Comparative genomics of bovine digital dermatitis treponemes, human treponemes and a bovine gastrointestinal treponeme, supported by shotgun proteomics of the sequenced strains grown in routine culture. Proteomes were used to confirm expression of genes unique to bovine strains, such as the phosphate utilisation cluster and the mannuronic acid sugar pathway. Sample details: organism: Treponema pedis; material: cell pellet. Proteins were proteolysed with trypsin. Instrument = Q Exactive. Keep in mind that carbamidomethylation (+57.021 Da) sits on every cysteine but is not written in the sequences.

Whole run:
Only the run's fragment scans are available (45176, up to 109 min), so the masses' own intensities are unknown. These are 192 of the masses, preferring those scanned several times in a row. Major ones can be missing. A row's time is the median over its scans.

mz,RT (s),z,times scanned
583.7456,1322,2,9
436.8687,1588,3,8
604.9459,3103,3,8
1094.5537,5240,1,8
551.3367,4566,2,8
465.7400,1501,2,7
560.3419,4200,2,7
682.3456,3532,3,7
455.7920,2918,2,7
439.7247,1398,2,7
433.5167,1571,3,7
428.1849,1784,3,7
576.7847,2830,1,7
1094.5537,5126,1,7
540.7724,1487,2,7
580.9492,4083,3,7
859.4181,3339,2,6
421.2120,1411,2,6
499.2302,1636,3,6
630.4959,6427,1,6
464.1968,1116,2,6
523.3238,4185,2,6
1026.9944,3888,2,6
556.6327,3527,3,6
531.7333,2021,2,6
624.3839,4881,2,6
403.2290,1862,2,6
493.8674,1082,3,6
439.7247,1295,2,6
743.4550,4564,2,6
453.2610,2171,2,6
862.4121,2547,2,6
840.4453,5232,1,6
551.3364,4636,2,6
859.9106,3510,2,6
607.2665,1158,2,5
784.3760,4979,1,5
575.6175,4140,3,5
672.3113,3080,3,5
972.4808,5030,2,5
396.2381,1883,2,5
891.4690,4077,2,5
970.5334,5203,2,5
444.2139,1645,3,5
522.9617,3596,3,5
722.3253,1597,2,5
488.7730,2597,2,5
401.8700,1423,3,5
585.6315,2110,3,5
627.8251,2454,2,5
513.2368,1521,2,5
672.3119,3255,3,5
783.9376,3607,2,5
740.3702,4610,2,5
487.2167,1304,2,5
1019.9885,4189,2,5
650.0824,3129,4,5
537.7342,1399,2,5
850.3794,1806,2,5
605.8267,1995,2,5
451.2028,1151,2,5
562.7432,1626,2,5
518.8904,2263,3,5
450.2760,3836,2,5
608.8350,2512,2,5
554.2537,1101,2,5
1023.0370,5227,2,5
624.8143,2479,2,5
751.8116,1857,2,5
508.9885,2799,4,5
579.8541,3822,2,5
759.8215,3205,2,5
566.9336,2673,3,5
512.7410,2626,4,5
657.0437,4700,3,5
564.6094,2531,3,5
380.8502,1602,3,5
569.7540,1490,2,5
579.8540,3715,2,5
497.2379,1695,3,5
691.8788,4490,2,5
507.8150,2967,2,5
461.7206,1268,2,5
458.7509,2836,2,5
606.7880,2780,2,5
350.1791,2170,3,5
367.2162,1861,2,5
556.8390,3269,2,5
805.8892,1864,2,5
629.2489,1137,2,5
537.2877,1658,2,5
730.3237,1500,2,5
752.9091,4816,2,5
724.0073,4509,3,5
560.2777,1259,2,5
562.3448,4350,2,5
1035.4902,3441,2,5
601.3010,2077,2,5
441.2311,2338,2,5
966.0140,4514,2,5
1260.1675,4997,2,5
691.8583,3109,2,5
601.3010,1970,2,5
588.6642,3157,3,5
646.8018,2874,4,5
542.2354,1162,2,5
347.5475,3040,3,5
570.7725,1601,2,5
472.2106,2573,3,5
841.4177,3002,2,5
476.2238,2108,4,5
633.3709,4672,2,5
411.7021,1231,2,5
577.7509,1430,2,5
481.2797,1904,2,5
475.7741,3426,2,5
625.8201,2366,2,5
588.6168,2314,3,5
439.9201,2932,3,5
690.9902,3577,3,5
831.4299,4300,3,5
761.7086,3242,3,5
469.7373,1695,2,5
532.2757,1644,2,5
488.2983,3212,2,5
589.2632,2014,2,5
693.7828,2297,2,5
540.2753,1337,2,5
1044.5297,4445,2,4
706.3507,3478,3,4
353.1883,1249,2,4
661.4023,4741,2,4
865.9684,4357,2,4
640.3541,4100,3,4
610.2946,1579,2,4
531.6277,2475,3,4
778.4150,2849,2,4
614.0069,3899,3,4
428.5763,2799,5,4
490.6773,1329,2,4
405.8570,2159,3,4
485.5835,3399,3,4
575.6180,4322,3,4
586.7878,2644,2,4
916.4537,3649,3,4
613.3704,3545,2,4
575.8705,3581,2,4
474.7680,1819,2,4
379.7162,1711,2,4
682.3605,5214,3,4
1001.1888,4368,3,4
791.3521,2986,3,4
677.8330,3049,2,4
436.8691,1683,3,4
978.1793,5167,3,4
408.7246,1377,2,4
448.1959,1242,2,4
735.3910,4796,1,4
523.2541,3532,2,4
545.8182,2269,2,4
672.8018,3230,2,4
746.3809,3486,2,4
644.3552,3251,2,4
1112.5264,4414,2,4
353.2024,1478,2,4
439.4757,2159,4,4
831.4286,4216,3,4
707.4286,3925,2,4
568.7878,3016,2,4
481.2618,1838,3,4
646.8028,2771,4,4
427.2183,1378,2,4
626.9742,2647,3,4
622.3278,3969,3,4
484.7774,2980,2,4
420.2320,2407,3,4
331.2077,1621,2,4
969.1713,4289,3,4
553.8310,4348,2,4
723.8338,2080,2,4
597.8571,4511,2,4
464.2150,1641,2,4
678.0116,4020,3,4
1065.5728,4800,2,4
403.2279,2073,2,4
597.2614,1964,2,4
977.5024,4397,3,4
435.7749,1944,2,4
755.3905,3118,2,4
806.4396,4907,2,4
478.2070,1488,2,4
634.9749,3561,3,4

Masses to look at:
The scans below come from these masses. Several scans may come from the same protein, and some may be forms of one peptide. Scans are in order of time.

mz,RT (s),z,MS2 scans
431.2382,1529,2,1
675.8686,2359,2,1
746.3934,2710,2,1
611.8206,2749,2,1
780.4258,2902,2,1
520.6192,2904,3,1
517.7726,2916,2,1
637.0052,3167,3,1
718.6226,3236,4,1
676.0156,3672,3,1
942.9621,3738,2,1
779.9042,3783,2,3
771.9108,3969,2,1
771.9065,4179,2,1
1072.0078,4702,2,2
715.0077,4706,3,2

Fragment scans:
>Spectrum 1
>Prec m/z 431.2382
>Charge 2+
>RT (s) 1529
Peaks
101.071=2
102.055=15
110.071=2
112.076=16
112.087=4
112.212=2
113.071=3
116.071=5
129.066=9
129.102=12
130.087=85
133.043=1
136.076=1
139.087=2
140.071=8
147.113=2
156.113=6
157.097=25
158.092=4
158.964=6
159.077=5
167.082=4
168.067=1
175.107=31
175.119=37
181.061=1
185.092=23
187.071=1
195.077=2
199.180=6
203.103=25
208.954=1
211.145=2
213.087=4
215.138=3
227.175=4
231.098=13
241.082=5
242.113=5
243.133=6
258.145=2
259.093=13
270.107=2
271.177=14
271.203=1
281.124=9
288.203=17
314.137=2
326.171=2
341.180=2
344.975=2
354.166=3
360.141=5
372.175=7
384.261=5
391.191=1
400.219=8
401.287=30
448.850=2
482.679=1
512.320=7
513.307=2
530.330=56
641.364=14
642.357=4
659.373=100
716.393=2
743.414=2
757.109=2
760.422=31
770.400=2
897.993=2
What it could be:
#1 TTEELIR	0.95
Protein: Trypsin domain/PDZ (TPE_2201, S5ZWC2, Treponema pedis)
What each peak is:
* 175.119 = y1
* 288.203 = y2
* 401.287 = y3
* 530.330 = y4
* 659.373 = y5
* 760.422 = y6
* 203.103 = b2
* 158.092 = y1-NH3
* 271.177 = y2-NH3
* 384.261 = y3-NH3
* 512.320 = y4-H2O
* 513.307 = y4-NH3
* 641.364 = y5-H2O
* 185.092 = b2-H2O
* 314.137 = b3-H2O
* 175.107 = a2
* 199.180 = int(LI-CO)
* 213.087 = int(TE-H2O)
* 215.138 = int(EL-CO)
* 227.175 = int(LI)
* 231.098 = int(TE)
* 241.082 = int(EE-H2O)
* 243.133 = int(EL)
* 259.093 = int(EE)
* 354.166 = int(EEL-H2O)
* 360.141 = int(TEE)
* 372.175 = int(EEL)
* 102.055 = imm E
* 112.087 = imm R-NH3

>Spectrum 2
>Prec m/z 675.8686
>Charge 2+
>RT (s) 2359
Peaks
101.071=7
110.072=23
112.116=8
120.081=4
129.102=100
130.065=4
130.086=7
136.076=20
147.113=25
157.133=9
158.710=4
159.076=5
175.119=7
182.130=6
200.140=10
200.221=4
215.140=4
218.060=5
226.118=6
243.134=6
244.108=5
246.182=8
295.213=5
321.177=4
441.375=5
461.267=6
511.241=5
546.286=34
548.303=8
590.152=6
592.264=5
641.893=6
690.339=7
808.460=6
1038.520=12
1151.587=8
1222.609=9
What it could be:
#1 KAIDDFISSGAVK	0.99
Protein: Trypsin domain/PDZ (TPE_2201, S5ZWC2, Treponema pedis)
What each peak is:
* 147.113 = y1
* 246.182 = y2
* 461.267 = y5
* 548.303 = y6
* 808.460 = y8
* 1038.520 = y10
* 1151.587 = y11
* 1222.609 = y12
* 200.140 = b2
* 690.339 = b6
* 129.102 = y1-H2O
* 130.086 = y1-NH3
* 511.241 = y10-NH3(2+)
* 182.130 = b2-H2O
* 295.213 = b3-H2O
* 120.081 = imm F

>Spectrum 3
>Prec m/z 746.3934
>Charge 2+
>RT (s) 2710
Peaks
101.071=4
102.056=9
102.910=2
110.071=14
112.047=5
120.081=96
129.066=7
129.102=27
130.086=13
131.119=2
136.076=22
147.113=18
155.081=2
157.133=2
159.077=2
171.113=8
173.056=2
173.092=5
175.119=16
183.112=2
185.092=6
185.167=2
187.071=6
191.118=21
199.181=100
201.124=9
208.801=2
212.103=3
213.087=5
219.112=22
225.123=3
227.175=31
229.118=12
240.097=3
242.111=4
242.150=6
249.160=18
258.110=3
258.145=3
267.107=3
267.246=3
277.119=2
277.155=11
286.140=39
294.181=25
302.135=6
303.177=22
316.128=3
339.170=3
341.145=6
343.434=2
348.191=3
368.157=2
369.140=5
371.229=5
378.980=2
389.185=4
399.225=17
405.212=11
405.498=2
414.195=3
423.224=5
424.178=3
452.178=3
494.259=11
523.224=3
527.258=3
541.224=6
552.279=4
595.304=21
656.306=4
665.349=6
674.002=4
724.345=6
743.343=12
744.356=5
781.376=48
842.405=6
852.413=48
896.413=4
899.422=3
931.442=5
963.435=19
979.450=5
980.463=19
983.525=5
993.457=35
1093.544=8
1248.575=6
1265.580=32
What it could be:
#1 IIGDLQAGETAEFK	0.99
Protein: Trypsin domain/PDZ (TPE_2201, S5ZWC2, Treponema pedis)
What each peak is:
* 147.113 = y1
* 294.181 = y2
* 423.224 = y3
* 494.259 = y4
* 595.304 = y5
* 724.345 = y6
* 781.376 = y7
* 852.413 = y8
* 980.463 = y9
* 1093.544 = y10
* 1265.580 = y12
* 227.175 = b2
* 399.225 = b4
* 129.102 = y1-H2O
* 130.086 = y1-NH3
* 277.155 = y2-NH3
* 405.212 = y3-H2O
* 963.435 = y9-NH3
* 1248.575 = y12-NH3
* 199.181 = a2
* 371.229 = a4
* 129.066 = int(AG)
* 155.081 = int(TA-H2O)
* 159.077 = int(GE-CO)
* 171.113 = int(IG)
* 173.056 = int(GD)
* 173.092 = int(TA)
* 187.071 = int(GE)
* 201.124 = int(DL-CO)
* 229.118 = int(DL)
* 240.097 = int(AGE-H2O)
* 242.150 = int(LQ)
* 258.110 = int(AGE)
* 277.119 = int(EF)
* 286.140 = int(IGD)
* 302.135 = int(ETA)
* 414.195 = int(GDLQ)
* 101.071 = imm Q
* 102.056 = imm E
* 120.081 = imm F

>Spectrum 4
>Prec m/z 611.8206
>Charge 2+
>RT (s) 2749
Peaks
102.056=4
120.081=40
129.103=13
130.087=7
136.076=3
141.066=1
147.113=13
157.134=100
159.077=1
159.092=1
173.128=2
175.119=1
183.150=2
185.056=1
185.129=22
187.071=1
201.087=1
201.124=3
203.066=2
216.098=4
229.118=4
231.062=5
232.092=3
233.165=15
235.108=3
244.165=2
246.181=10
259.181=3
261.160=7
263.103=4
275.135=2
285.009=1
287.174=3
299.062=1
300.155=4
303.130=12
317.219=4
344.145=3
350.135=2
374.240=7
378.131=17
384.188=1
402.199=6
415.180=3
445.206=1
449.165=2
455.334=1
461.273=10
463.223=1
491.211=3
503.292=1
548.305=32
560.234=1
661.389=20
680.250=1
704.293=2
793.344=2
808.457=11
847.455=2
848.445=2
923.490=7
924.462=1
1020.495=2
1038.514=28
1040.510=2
Against scan 2, this peptide measures about 128.10 Da lighter. Shared peaks include that scan's y1, y2, y5, y6, y8 and y10.
What it could be:
#1 AIDDFISSGAVK	0.99
Protein: Trypsin domain/PDZ (TPE_2201, S5ZWC2, Treponema pedis)
What each peak is:
* 147.113 = y1
* 246.181 = y2
* 317.219 = y3
* 374.240 = y4
* 461.273 = y5
* 548.305 = y6
* 661.389 = y7
* 808.457 = y8
* 923.490 = y9
* 1038.514 = y10
* 185.129 = b2
* 300.155 = b3
* 415.180 = b4
* 129.103 = y1-H2O
* 130.087 = y1-NH3
* 1020.495 = y10-H2O
* 157.134 = a2
* 173.128 = int(IS-CO)
* 201.124 = int(IS)
* 203.066 = int(DD-CO)
* 216.098 = int(SGA)
* 229.118 = int(ID)
* 231.062 = int(DD)
* 232.092 = int(SSG)
* 233.165 = int(FI-CO)
* 235.108 = int(DF-CO)
* 261.160 = int(FI)
* 263.103 = int(DF)
* 303.130 = int(SSGA)
* 344.145 = int(IDD)
* 378.131 = int(DDF)
* 463.223 = int(DFIS)
* 491.211 = int(IDDF)
* 120.081 = imm F

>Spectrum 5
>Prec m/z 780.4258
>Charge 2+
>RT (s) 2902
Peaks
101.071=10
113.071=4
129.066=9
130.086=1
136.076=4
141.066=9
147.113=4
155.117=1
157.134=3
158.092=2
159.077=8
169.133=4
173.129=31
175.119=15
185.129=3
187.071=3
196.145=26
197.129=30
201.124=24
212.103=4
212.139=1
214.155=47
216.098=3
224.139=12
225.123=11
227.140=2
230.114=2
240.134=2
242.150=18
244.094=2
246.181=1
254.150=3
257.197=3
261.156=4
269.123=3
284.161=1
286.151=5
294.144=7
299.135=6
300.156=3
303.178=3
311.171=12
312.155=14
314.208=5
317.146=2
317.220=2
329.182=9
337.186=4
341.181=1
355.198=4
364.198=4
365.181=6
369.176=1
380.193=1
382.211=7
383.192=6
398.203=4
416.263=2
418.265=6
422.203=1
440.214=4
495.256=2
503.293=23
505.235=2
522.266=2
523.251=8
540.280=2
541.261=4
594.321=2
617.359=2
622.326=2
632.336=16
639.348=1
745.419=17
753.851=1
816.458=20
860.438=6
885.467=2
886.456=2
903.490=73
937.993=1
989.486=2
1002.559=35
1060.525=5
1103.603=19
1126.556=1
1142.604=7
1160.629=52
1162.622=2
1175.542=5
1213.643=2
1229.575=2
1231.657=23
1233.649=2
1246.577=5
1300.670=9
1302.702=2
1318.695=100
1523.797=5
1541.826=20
What it could be:
#1 QLSAGTVSALESLQR	0.99
Protein: Trypsin domain/PDZ (TPE_2201, S5ZWC2, Treponema pedis)
What each peak is:
* 175.119 = y1
* 303.178 = y2
* 416.263 = y3
* 503.293 = y4
* 632.336 = y5
* 745.419 = y6
* 816.458 = y7
* 903.490 = y8
* 1002.559 = y9
* 1103.603 = y10
* 1160.629 = y11
* 1231.657 = y12
* 1318.695 = y13
* 242.150 = b2
* 329.182 = b3
* 158.092 = y1-NH3
* 286.151 = y2-NH3
* 886.456 = y8-NH3
* 224.139 = b2-H2O
* 225.123 = b2-NH3
* 311.171 = b3-H2O
* 312.155 = b3-NH3
* 382.211 = b4-H2O
* 383.192 = b4-NH3
* 440.214 = b5-NH3
* 540.280 = b6-H2O
* 541.261 = b6-NH3
* 639.348 = b7-H2O
* 101.071 = a1
* 214.155 = a2
* 129.066 = int(AG)
* 141.066 = int(SA-H2O)
* 157.134 = int(AL-CO)
* 159.077 = int(SA)
* 185.129 = int(AL)
* 212.103 = int(AGT-H2O)
* 216.098 = int(SAG)
* 230.114 = int(AGT)
* 317.146 = int(SAGT)
Likely interfering peptide: SIIADAENEAQTAVK [z=2] - y1 147.113, b2 201.124, y2 246.181, b3 314.208, y3 317.220, y4 418.265, y6 617.359, y9 989.486, y10 1060.525

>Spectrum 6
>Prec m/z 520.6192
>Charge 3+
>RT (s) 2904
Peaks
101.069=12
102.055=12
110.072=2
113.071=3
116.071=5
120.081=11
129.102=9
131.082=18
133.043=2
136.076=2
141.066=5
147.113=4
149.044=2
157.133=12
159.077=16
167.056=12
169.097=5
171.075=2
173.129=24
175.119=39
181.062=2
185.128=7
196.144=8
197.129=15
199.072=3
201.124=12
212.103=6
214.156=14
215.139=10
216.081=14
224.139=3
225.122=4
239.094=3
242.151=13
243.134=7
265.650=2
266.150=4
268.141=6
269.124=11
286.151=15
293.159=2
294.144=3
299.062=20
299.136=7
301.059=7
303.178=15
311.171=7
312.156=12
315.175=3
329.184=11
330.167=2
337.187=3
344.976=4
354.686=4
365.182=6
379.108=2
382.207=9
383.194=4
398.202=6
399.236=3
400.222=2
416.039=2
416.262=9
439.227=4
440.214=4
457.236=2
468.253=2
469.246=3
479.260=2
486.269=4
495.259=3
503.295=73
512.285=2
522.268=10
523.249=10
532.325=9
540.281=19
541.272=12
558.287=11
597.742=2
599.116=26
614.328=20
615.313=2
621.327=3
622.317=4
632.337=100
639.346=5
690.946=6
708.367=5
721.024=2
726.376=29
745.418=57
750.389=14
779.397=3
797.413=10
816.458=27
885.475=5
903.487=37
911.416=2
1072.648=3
Same neutral mass as scan 5, at another charge and at about the same time. The peaks in common include scan 5's y1, y2, y3, y4, y5, y6, y7 and y8.
What it could be:
#1 QLSAGTVSALESLQR	0.99
Protein: Trypsin domain/PDZ (TPE_2201, S5ZWC2, Treponema pedis)
What each peak is:
* 175.119 = y1
* 303.178 = y2
* 416.262 = y3
* 503.295 = y4
* 632.337 = y5
* 745.418 = y6
* 816.458 = y7
* 903.487 = y8
* 242.151 = b2
* 329.184 = b3
* 400.222 = b4
* 457.236 = b5
* 558.287 = b6
* 286.151 = y2-NH3
* 399.236 = y3-NH3
* 486.269 = y4-NH3
* 614.328 = y5-H2O
* 615.313 = y5-NH3
* 885.475 = y8-H2O
* 224.139 = b2-H2O
* 225.122 = b2-NH3
* 311.171 = b3-H2O
* 312.156 = b3-NH3
* 382.207 = b4-H2O
* 383.194 = b4-NH3
* 439.227 = b5-H2O
* 440.214 = b5-NH3
* 540.281 = b6-H2O
* 639.346 = b7-H2O
* 726.376 = b8-H2O
* 797.413 = b9-H2O
* 101.069 = a1
* 214.156 = a2
* 131.082 = int(SA-CO)
* 141.066 = int(SA-H2O)
* 157.133 = int(AL-CO)
* 159.077 = int(SA)
* 173.129 = int(LS-CO)
* 185.128 = int(AL)
* 201.124 = int(LS)
* 215.139 = int(LE-CO)
* 243.134 = int(LE)
* 330.167 = int(LES)
* 102.055 = imm E

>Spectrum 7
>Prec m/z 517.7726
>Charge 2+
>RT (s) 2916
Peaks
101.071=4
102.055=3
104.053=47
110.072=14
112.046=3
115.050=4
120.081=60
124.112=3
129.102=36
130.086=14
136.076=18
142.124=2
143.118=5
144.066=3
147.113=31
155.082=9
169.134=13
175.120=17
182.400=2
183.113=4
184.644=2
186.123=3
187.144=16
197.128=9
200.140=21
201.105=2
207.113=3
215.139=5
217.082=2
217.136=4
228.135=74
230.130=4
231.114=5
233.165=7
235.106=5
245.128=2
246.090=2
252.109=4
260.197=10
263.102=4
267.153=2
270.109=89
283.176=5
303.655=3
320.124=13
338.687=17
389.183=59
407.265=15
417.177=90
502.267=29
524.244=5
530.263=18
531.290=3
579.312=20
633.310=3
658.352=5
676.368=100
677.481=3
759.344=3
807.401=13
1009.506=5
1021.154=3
What it could be:
#1 GGIMPGDFIK	0.99
Protein: Trypsin domain/PDZ (TPE_2201, S5ZWC2, Treponema pedis)
What each peak is:
* 147.113 = y1
* 260.197 = y2
* 407.265 = y3
* 579.312 = y5
* 676.368 = y6
* 338.687 = y6(2+)
* 807.401 = y7
* 115.050 = b2
* 228.135 = b3
* 129.102 = y1-H2O
* 130.086 = y1-NH3
* 658.352 = y6-H2O
* 200.140 = a3
* 155.082 = int(PG)
* 235.106 = int(DF-CO)
* 263.102 = int(DF)
* 270.109 = int(PGD)
* 320.124 = int(GDF)
* 417.177 = int(PGDF)
* 530.263 = int(PGDFI)
* 104.053 = imm M
* 120.081 = imm F

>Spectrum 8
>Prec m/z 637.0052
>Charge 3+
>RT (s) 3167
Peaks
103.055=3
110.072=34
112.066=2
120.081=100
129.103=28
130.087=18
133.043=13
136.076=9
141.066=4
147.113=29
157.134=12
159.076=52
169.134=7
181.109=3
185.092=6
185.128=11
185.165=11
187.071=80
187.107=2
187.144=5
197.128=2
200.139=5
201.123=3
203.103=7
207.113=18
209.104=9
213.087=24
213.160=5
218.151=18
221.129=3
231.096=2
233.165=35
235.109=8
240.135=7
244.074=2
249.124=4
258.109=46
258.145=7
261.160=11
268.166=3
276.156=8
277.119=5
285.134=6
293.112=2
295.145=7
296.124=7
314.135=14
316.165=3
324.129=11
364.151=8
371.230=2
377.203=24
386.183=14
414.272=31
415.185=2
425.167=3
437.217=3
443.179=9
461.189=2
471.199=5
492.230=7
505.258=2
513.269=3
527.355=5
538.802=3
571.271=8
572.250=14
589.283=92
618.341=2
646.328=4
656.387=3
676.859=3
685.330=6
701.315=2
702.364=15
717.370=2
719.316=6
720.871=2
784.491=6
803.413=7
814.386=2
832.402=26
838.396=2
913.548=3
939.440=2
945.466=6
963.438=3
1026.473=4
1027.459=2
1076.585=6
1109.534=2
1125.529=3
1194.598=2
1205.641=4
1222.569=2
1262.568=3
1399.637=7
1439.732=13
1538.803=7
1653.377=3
What it could be:
#1 DAALVSFEYEKELPVAK	0.99
Protein: Trypsin domain/PDZ (TPE_2201, S5ZWC2, Treponema pedis)
What each peak is:
* 147.113 = y1
* 218.151 = y2
* 414.272 = y4
* 527.355 = y5
* 784.491 = y7
* 913.548 = y8
* 1076.585 = y9
* 538.802 = y9(2+)
* 1205.641 = y10
* 676.859 = y11(2+)
* 1439.732 = y12
* 1538.803 = y13
* 187.071 = b2
* 258.109 = b3
* 129.103 = y1-H2O
* 130.087 = y1-NH3
* 200.139 = y2-H2O
* 201.123 = y2-NH3
* 159.076 = a2
* 157.134 = int(AL-CO)
* 169.134 = int(PV-CO)
* 185.128 = int(AL)
* 185.165 = int(LV-CO)
* 187.107 = int(VS)
* 197.128 = int(PV)
* 207.113 = int(SF-CO)
* 213.160 = int(LV)
* 235.109 = int(SF)
* 240.135 = int(EK-H2O)
* 249.124 = int(FE-CO)
* 258.145 = int(EK)
* 268.166 = int(PVA)
* 277.119 = int(FE)
* 293.112 = int(EY)
* 364.151 = int(SFE)
* 371.230 = int(KEL)
* 120.081 = imm F
* 136.076 = imm Y
Likely interfering peptide: LFTFHADICTLPDTEK [z=3] - b2 261.160, y2 276.156, y3 377.203, y4 492.230, y5 589.283, y6 702.364, b6 717.370, y7 803.413, b7 832.402

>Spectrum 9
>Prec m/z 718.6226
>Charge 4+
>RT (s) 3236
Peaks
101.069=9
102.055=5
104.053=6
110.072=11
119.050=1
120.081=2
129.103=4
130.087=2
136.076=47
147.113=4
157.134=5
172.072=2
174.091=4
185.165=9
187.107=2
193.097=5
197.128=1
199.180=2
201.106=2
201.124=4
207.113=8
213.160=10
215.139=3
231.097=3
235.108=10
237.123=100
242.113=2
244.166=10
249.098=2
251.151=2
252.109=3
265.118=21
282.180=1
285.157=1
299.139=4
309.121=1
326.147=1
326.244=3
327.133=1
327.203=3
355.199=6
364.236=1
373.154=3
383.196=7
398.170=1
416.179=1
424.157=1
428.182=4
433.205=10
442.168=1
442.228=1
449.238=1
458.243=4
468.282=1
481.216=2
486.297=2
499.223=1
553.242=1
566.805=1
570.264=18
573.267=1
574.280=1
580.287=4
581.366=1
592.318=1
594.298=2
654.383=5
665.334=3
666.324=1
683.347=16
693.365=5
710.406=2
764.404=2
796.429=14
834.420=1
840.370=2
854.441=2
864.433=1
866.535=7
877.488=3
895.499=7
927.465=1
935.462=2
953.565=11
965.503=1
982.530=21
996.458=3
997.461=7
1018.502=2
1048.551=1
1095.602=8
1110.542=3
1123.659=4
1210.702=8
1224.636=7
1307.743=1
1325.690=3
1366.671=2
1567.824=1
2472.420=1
What it could be:
#1 TYYAITNQHVIGNATEISVILHNGDK	0.99
Protein: Trypsin domain/PDZ (TPE_2201, S5ZWC2, Treponema pedis)
What each peak is:
* 147.113 = y1
* 433.205 = y4
* 570.264 = y5
* 683.347 = y6
* 796.429 = y7
* 895.499 = y8
* 982.530 = y9
* 1095.602 = y10
* 1325.690 = y12
* 1567.824 = y15
* 265.118 = b2
* 428.182 = b3
* 499.223 = b4
* 129.103 = y1-H2O
* 130.087 = y1-NH3
* 416.179 = y4-NH3
* 553.242 = y5-NH3
* 665.334 = y6-H2O
* 666.324 = y6-NH3
* 877.488 = y8-H2O
* 965.503 = y9-NH3
* 481.216 = b4-H2O
* 594.298 = b5-H2O
* 237.123 = a2
* 172.072 = int(GN)
* 185.165 = int(VI-CO)
* 187.107 = int(SV)
* 197.128 = int(IT-H2O)
* 201.124 = int(IS)
* 207.113 = int(YA-CO)
* 213.160 = int(VI)
* 215.139 = int(IT)
* 231.097 = int(TE)
* 235.108 = int(YA)
* 251.151 = int(LH)
* 252.109 = int(HN)
* 285.157 = int(IGN)
* 299.139 = int(YY-CO)
* 326.244 = int(VIL)
* 327.133 = int(YY)
* 364.236 = int(ILH)
* 398.170 = int(YYA)
* 424.157 = int(HNGD)
* 449.238 = int(YAIT)
* 102.055 = imm E
* 110.072 = imm H
* 136.076 = imm Y

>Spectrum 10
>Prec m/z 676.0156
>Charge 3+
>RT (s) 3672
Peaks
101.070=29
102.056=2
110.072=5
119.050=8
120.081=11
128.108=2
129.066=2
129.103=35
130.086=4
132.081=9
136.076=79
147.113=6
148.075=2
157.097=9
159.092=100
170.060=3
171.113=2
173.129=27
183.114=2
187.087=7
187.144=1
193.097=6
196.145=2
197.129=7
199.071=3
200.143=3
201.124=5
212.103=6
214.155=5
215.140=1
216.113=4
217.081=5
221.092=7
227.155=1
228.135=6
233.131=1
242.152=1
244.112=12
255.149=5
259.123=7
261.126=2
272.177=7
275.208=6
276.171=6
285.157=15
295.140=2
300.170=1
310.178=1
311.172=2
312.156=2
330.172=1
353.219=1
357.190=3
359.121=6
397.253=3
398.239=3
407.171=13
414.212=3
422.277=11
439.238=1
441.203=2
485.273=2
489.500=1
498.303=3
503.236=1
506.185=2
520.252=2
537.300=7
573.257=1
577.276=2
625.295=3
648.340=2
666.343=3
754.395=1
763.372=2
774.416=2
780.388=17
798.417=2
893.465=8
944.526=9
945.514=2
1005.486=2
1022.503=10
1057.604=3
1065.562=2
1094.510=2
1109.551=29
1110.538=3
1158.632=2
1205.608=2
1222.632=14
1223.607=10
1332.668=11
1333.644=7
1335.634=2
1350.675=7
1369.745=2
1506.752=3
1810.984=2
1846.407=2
What it could be:
#1 YGWLGVQLSEINEDFKK	0.99
Protein: Trypsin domain/PDZ (TPE_2201, S5ZWC2, Treponema pedis)
What each peak is:
* 147.113 = y1
* 275.208 = y2
* 422.277 = y3
* 537.300 = y4
* 666.343 = y5
* 780.388 = y6
* 893.465 = y7
* 1022.503 = y8
* 1109.551 = y9
* 1222.632 = y10
* 1350.675 = y11
* 1506.752 = y13
* 221.092 = b2
* 407.171 = b3
* 520.252 = b4
* 577.276 = b5
* 129.103 = y1-H2O
* 130.086 = y1-NH3
* 648.340 = y5-H2O
* 763.372 = y6-NH3
* 1005.486 = y8-NH3
* 1205.608 = y10-NH3
* 1332.668 = y11-H2O
* 1333.644 = y11-NH3
* 193.097 = a2
* 157.097 = int(GV)
* 171.113 = int(LG)
* 173.129 = int(LS-CO)
* 183.114 = int(LS-H2O)
* 199.071 = int(SE-H2O)
* 201.124 = int(LS)
* 214.155 = int(QL-CO)
* 217.081 = int(SE)
* 228.135 = int(VQ)
* 242.152 = int(QL)
* 272.177 = int(WL-CO)
* 276.171 = int(FK)
* 285.157 = int(GVQ)
* 300.170 = int(WL)
* 357.190 = int(GWL)
* 359.121 = int(NED)
* 398.239 = int(LGVQ)
* 414.212 = int(GWLG)
* 506.185 = int(NEDF)
* 101.070 = imm Q
* 102.056 = imm E
* 120.081 = imm F
* 136.076 = imm Y
* 159.092 = imm W

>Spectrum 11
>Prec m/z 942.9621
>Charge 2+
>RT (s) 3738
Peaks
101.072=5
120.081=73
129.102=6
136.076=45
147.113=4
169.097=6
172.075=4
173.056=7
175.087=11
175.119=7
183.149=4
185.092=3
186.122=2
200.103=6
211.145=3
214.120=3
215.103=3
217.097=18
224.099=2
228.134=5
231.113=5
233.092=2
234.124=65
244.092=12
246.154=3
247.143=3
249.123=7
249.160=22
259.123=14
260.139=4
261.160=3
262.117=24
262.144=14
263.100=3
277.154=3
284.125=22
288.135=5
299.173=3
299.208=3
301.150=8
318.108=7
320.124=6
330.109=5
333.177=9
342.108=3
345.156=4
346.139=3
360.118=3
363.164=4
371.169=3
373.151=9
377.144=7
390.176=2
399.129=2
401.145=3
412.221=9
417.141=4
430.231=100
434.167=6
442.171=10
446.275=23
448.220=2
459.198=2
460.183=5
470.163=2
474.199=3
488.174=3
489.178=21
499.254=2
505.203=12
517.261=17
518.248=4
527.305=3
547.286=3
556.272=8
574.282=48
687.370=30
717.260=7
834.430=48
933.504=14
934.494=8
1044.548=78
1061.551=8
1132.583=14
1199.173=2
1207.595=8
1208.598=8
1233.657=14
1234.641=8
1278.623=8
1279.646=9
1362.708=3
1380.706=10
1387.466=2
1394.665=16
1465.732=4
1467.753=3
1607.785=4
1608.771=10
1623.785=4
What it could be:
#1 NFDGAFTAQVFLGSPADK	0.99
Protein: Trypsin domain/PDZ (TPE_2201, S5ZWC2, Treponema pedis)
What each peak is:
* 147.113 = y1
* 262.144 = y2
* 333.177 = y3
* 430.231 = y4
* 517.261 = y5
* 574.282 = y6
* 687.370 = y7
* 834.430 = y8
* 933.504 = y9
* 1061.551 = y10
* 1132.583 = y11
* 1233.657 = y12
* 1380.706 = y13
* 262.117 = b2
* 377.144 = b3
* 434.167 = b4
* 505.203 = b5
* 1623.785 = b16
* 129.102 = y1-H2O
* 412.221 = y4-H2O
* 499.254 = y5-H2O
* 556.272 = y6-H2O
* 1044.548 = y10-NH3
* 1362.708 = y13-H2O
* 360.118 = b3-NH3
* 417.141 = b4-NH3
* 488.174 = b5-NH3
* 234.124 = a2
* 169.097 = int(PA)
* 173.056 = int(DG)
* 185.092 = int(SP)
* 200.103 = int(AQ)
* 228.134 = int(QV)
* 231.113 = int(FT-H2O)
* 244.092 = int(DGA)
* 247.143 = int(VF)
* 249.123 = int(FT)
* 261.160 = int(FL)
* 263.100 = int(FD)
* 284.125 = int(PAD)
* 299.173 = int(AQV)
* 301.150 = int(TAQ)
* 320.124 = int(FDG)
* 448.220 = int(FTAQ)
* 101.072 = imm Q
* 120.081 = imm F

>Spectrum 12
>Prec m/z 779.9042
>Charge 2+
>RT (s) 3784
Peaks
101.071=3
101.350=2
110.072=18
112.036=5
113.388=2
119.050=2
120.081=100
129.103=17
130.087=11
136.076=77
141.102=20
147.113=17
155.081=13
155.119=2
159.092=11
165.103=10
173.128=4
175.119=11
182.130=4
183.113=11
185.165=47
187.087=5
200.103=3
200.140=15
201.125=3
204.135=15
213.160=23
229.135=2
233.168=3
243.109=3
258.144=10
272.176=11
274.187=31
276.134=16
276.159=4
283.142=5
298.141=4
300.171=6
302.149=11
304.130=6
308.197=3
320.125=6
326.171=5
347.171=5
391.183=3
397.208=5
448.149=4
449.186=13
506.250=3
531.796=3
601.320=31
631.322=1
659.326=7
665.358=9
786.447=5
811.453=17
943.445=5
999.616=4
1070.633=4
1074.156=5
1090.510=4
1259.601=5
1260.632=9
What it could be:
#1 LWPGFM[Oxidation]PLPIDEK	0.99
Protein: Trypsin domain/PDZ (TPE_2201, S5ZWC2, Treponema pedis)
What each peak is:
* 147.113 = y1
* 276.159 = y2
* 391.183 = y3
* 811.453 = y7
* 300.171 = b2
* 601.320 = b5
* 129.103 = y1-H2O
* 130.087 = y1-NH3
* 258.144 = y2-H2O
* 272.176 = a2
* 302.149 = int(PGF)
* 308.197 = int(PLP)
* 326.171 = int(PID)
* 449.186 = int(PGFM[Oxidation])
* 659.326 = int(PGFM[Oxidation]PL)
* 120.081 = imm F
* 159.092 = imm W

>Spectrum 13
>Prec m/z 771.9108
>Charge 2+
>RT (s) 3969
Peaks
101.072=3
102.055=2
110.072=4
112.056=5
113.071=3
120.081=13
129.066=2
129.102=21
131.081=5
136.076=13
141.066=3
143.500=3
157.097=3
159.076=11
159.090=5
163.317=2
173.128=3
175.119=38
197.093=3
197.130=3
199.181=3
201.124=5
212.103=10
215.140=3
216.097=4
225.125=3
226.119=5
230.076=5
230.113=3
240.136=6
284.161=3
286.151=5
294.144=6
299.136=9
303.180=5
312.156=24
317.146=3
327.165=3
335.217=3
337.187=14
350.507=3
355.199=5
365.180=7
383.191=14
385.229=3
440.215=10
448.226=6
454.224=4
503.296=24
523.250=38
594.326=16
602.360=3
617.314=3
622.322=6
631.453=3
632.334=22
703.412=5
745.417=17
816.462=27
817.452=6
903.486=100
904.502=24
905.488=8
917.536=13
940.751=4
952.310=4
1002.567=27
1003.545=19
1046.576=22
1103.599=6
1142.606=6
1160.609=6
Against scan 6, the neutral mass is about 17.03 Da lighter. The peaks in common include that scan's y1, y2, y4, y5, y6, y7 and y8. Moved by the same mass: that scan's b2 to 225.125, b3 to 312.156, b4 to 383.191, b5 to 440.215.
What it could be:
#1 [Gln->pyro-Glu]-QLSAGTVSALESLQR	0.99
Protein: Trypsin domain/PDZ (TPE_2201, S5ZWC2, Treponema pedis)
What each peak is:
* 175.119 = y1
* 303.180 = y2
* 503.296 = y4
* 632.334 = y5
* 745.417 = y6
* 816.462 = y7
* 903.486 = y8
* 1002.567 = y9
* 1103.599 = y10
* 1160.609 = y11
* 225.125 = b2
* 312.156 = b3
* 383.191 = b4
* 440.215 = b5
* 286.151 = y2-NH3
* 1142.606 = y11-H2O
* 294.144 = b3-H2O
* 365.180 = b4-H2O
* 523.250 = b6-H2O
* 622.322 = b7-H2O
* 197.130 = a2
* 284.161 = a3
* 355.199 = a4
* 129.066 = int(AG)
* 131.081 = int(SA-CO)
* 141.066 = int(SA-H2O)
* 159.076 = int(SA)
* 173.128 = int(LS-CO)
* 201.124 = int(LS)
* 212.103 = int(AGT-H2O)
* 216.097 = int(SAG)
* 230.113 = int(AGT)
* 317.146 = int(SAGT)
* 101.072 = imm Q
* 102.055 = imm E

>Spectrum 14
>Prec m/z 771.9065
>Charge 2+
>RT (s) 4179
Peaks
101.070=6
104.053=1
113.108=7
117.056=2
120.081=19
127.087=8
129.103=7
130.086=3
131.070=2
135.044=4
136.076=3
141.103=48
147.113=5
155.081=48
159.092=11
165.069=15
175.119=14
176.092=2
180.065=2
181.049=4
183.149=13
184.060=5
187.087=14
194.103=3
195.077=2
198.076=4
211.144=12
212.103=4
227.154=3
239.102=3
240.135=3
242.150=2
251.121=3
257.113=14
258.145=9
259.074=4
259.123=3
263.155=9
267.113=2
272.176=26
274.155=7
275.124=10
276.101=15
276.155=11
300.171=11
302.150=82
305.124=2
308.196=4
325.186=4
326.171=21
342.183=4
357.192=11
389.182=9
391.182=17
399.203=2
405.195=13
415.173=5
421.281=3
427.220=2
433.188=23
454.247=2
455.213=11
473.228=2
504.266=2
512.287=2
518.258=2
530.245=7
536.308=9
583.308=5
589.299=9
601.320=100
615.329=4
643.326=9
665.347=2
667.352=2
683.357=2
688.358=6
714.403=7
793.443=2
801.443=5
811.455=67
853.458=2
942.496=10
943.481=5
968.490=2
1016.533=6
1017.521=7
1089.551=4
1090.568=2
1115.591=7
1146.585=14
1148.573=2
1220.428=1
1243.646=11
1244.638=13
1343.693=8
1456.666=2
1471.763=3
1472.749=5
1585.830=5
Against scan 12, this peptide measures about 16.00 Da lighter. Shared peaks include scan 12's b2, b5, y1, y2, y3 and y7.
What it could be:
#1 LWPGFMPLPIDEK	0.99
Protein: Trypsin domain/PDZ (TPE_2201, S5ZWC2, Treponema pedis)
What each peak is:
* 147.113 = y1
* 276.155 = y2
* 391.182 = y3
* 504.266 = y4
* 714.403 = y6
* 811.455 = y7
* 1089.551 = y9
* 1146.585 = y10
* 1243.646 = y11
* 300.171 = b2
* 454.247 = b4
* 601.320 = b5
* 942.496 = b8
* 129.103 = y1-H2O
* 130.086 = y1-NH3
* 258.145 = y2-H2O
* 793.443 = y7-H2O
* 583.308 = b5-H2O
* 272.176 = a2
* 302.150 = int(PGF)
* 308.196 = int(PLP)
* 326.171 = int(PID)
* 342.183 = int(MPL)
* 421.281 = int(PLPI)
* 433.188 = int(PGFM)
* 455.213 = int(PIDE)
* 530.245 = int(PGFMP)
* 536.308 = int(PLPID)
* 643.326 = int(PGFMPL)
* 665.347 = int(PLPIDE)
* 104.053 = imm M
* 120.081 = imm F
* 159.092 = imm W

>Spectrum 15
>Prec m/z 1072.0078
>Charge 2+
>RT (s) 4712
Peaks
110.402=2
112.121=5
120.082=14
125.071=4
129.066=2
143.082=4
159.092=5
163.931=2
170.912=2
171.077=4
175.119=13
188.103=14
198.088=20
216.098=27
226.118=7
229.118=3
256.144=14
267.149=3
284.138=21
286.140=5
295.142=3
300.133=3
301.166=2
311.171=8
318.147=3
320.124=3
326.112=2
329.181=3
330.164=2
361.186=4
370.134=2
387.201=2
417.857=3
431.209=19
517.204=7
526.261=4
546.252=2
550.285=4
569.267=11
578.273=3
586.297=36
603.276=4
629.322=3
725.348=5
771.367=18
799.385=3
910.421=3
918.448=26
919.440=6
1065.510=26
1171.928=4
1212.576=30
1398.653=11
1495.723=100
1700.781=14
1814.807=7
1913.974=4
What it could be:
#1 NTIDGFPWFFFGQPQGER	0.99
Protein: Trypsin domain/PDZ (TPE_2201, S5ZWC2, Treponema pedis)
What each peak is:
* 175.119 = y1
* 361.186 = y3
* 586.297 = y5
* 771.367 = y7
* 918.448 = y8
* 1065.510 = y9
* 1212.576 = y10
* 1398.653 = y11
* 1495.723 = y12
* 1814.807 = y15
* 216.098 = b2
* 329.181 = b3
* 569.267 = y5-NH3
* 198.088 = b2-H2O
* 311.171 = b3-H2O
* 188.103 = a2
* 226.118 = int(QP)
* 229.118 = int(ID)
* 256.144 = int(PW-CO)
* 267.149 = int(FF-CO)
* 284.138 = int(PW)
* 286.140 = int(IDG)
* 295.142 = int(FF)
* 320.124 = int(DGF)
* 330.164 = int(TID)
* 431.209 = int(FPW)
* 578.273 = int(FPWF)
* 725.348 = int(PWFFF)
* 120.082 = imm F
* 159.092 = imm W

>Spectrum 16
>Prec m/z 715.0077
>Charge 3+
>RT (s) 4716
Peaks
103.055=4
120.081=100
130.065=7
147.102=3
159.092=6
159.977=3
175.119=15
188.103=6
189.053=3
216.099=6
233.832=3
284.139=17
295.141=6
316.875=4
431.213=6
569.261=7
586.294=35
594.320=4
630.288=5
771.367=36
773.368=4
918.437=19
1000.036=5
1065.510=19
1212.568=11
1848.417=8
The same neutral mass as scan 15, in a different charge state and at about the same time. The peaks in common include that scan's b2, y1, y5, y7, y8, y9 and y10.
What it could be:
#1 NTIDGFPWFFFGQPQGER	0.90
Protein: Trypsin domain/PDZ (TPE_2201, S5ZWC2, Treponema pedis)
What each peak is:
* 175.119 = y1
* 586.294 = y5
* 771.367 = y7
* 918.437 = y8
* 1065.510 = y9
* 1212.568 = y10
* 216.099 = b2
* 569.261 = y5-NH3
* 630.288 = b6-H2O
* 188.103 = a2
* 284.139 = int(PW)
* 120.081 = imm F
* 159.092 = imm W

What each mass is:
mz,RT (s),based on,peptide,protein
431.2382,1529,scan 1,TTEELIR,Trypsin domain/PDZ (S5ZWC2)
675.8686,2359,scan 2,KAIDDFISSGAVK,Trypsin domain/PDZ (S5ZWC2)
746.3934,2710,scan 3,IIGDLQAGETAEFK,Trypsin domain/PDZ (S5ZWC2)
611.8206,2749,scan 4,AIDDFISSGAVK,Trypsin domain/PDZ (S5ZWC2)
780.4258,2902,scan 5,QLSAGTVSALESLQR,Trypsin domain/PDZ (S5ZWC2)
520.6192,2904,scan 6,QLSAGTVSALESLQR,Trypsin domain/PDZ (S5ZWC2)
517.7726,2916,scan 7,GGIMPGDFIK,Trypsin domain/PDZ (S5ZWC2)
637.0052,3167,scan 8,DAALVSFEYEKELPVAK,Trypsin domain/PDZ (S5ZWC2)
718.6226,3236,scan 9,TYYAITNQHVIGNATEISVILHNGDK,Trypsin domain/PDZ (S5ZWC2)
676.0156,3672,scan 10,YGWLGVQLSEINEDFKK,Trypsin domain/PDZ (S5ZWC2)
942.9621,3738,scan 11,NFDGAFTAQVFLGSPADK,Trypsin domain/PDZ (S5ZWC2)
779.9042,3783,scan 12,LWPGFM[Oxidation]PLPIDEK,Trypsin domain/PDZ (S5ZWC2)
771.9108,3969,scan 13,[Gln->pyro-Glu]-QLSAGTVSALESLQR,Trypsin domain/PDZ (S5ZWC2)
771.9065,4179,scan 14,LWPGFMPLPIDEK,Trypsin domain/PDZ (S5ZWC2)
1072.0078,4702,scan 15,NTIDGFPWFFFGQPQGER,Trypsin domain/PDZ (S5ZWC2)
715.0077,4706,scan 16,NTIDGFPWFFFGQPQGER,Trypsin domain/PDZ (S5ZWC2)

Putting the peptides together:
- Scans 1, 2, 3, 4, 5, 6, 7, 8, 9, 10, 11, 12, 13, 14, 15 and 16: 12 peptides of Trypsin domain/PDZ (TPE_2201, S5ZWC2, Treponema pedis). These scans cover residues 48-62, 88-105, 131-156, 169-185, 284-313, 319-346, 355-375 and 403-415 of its 494 residues.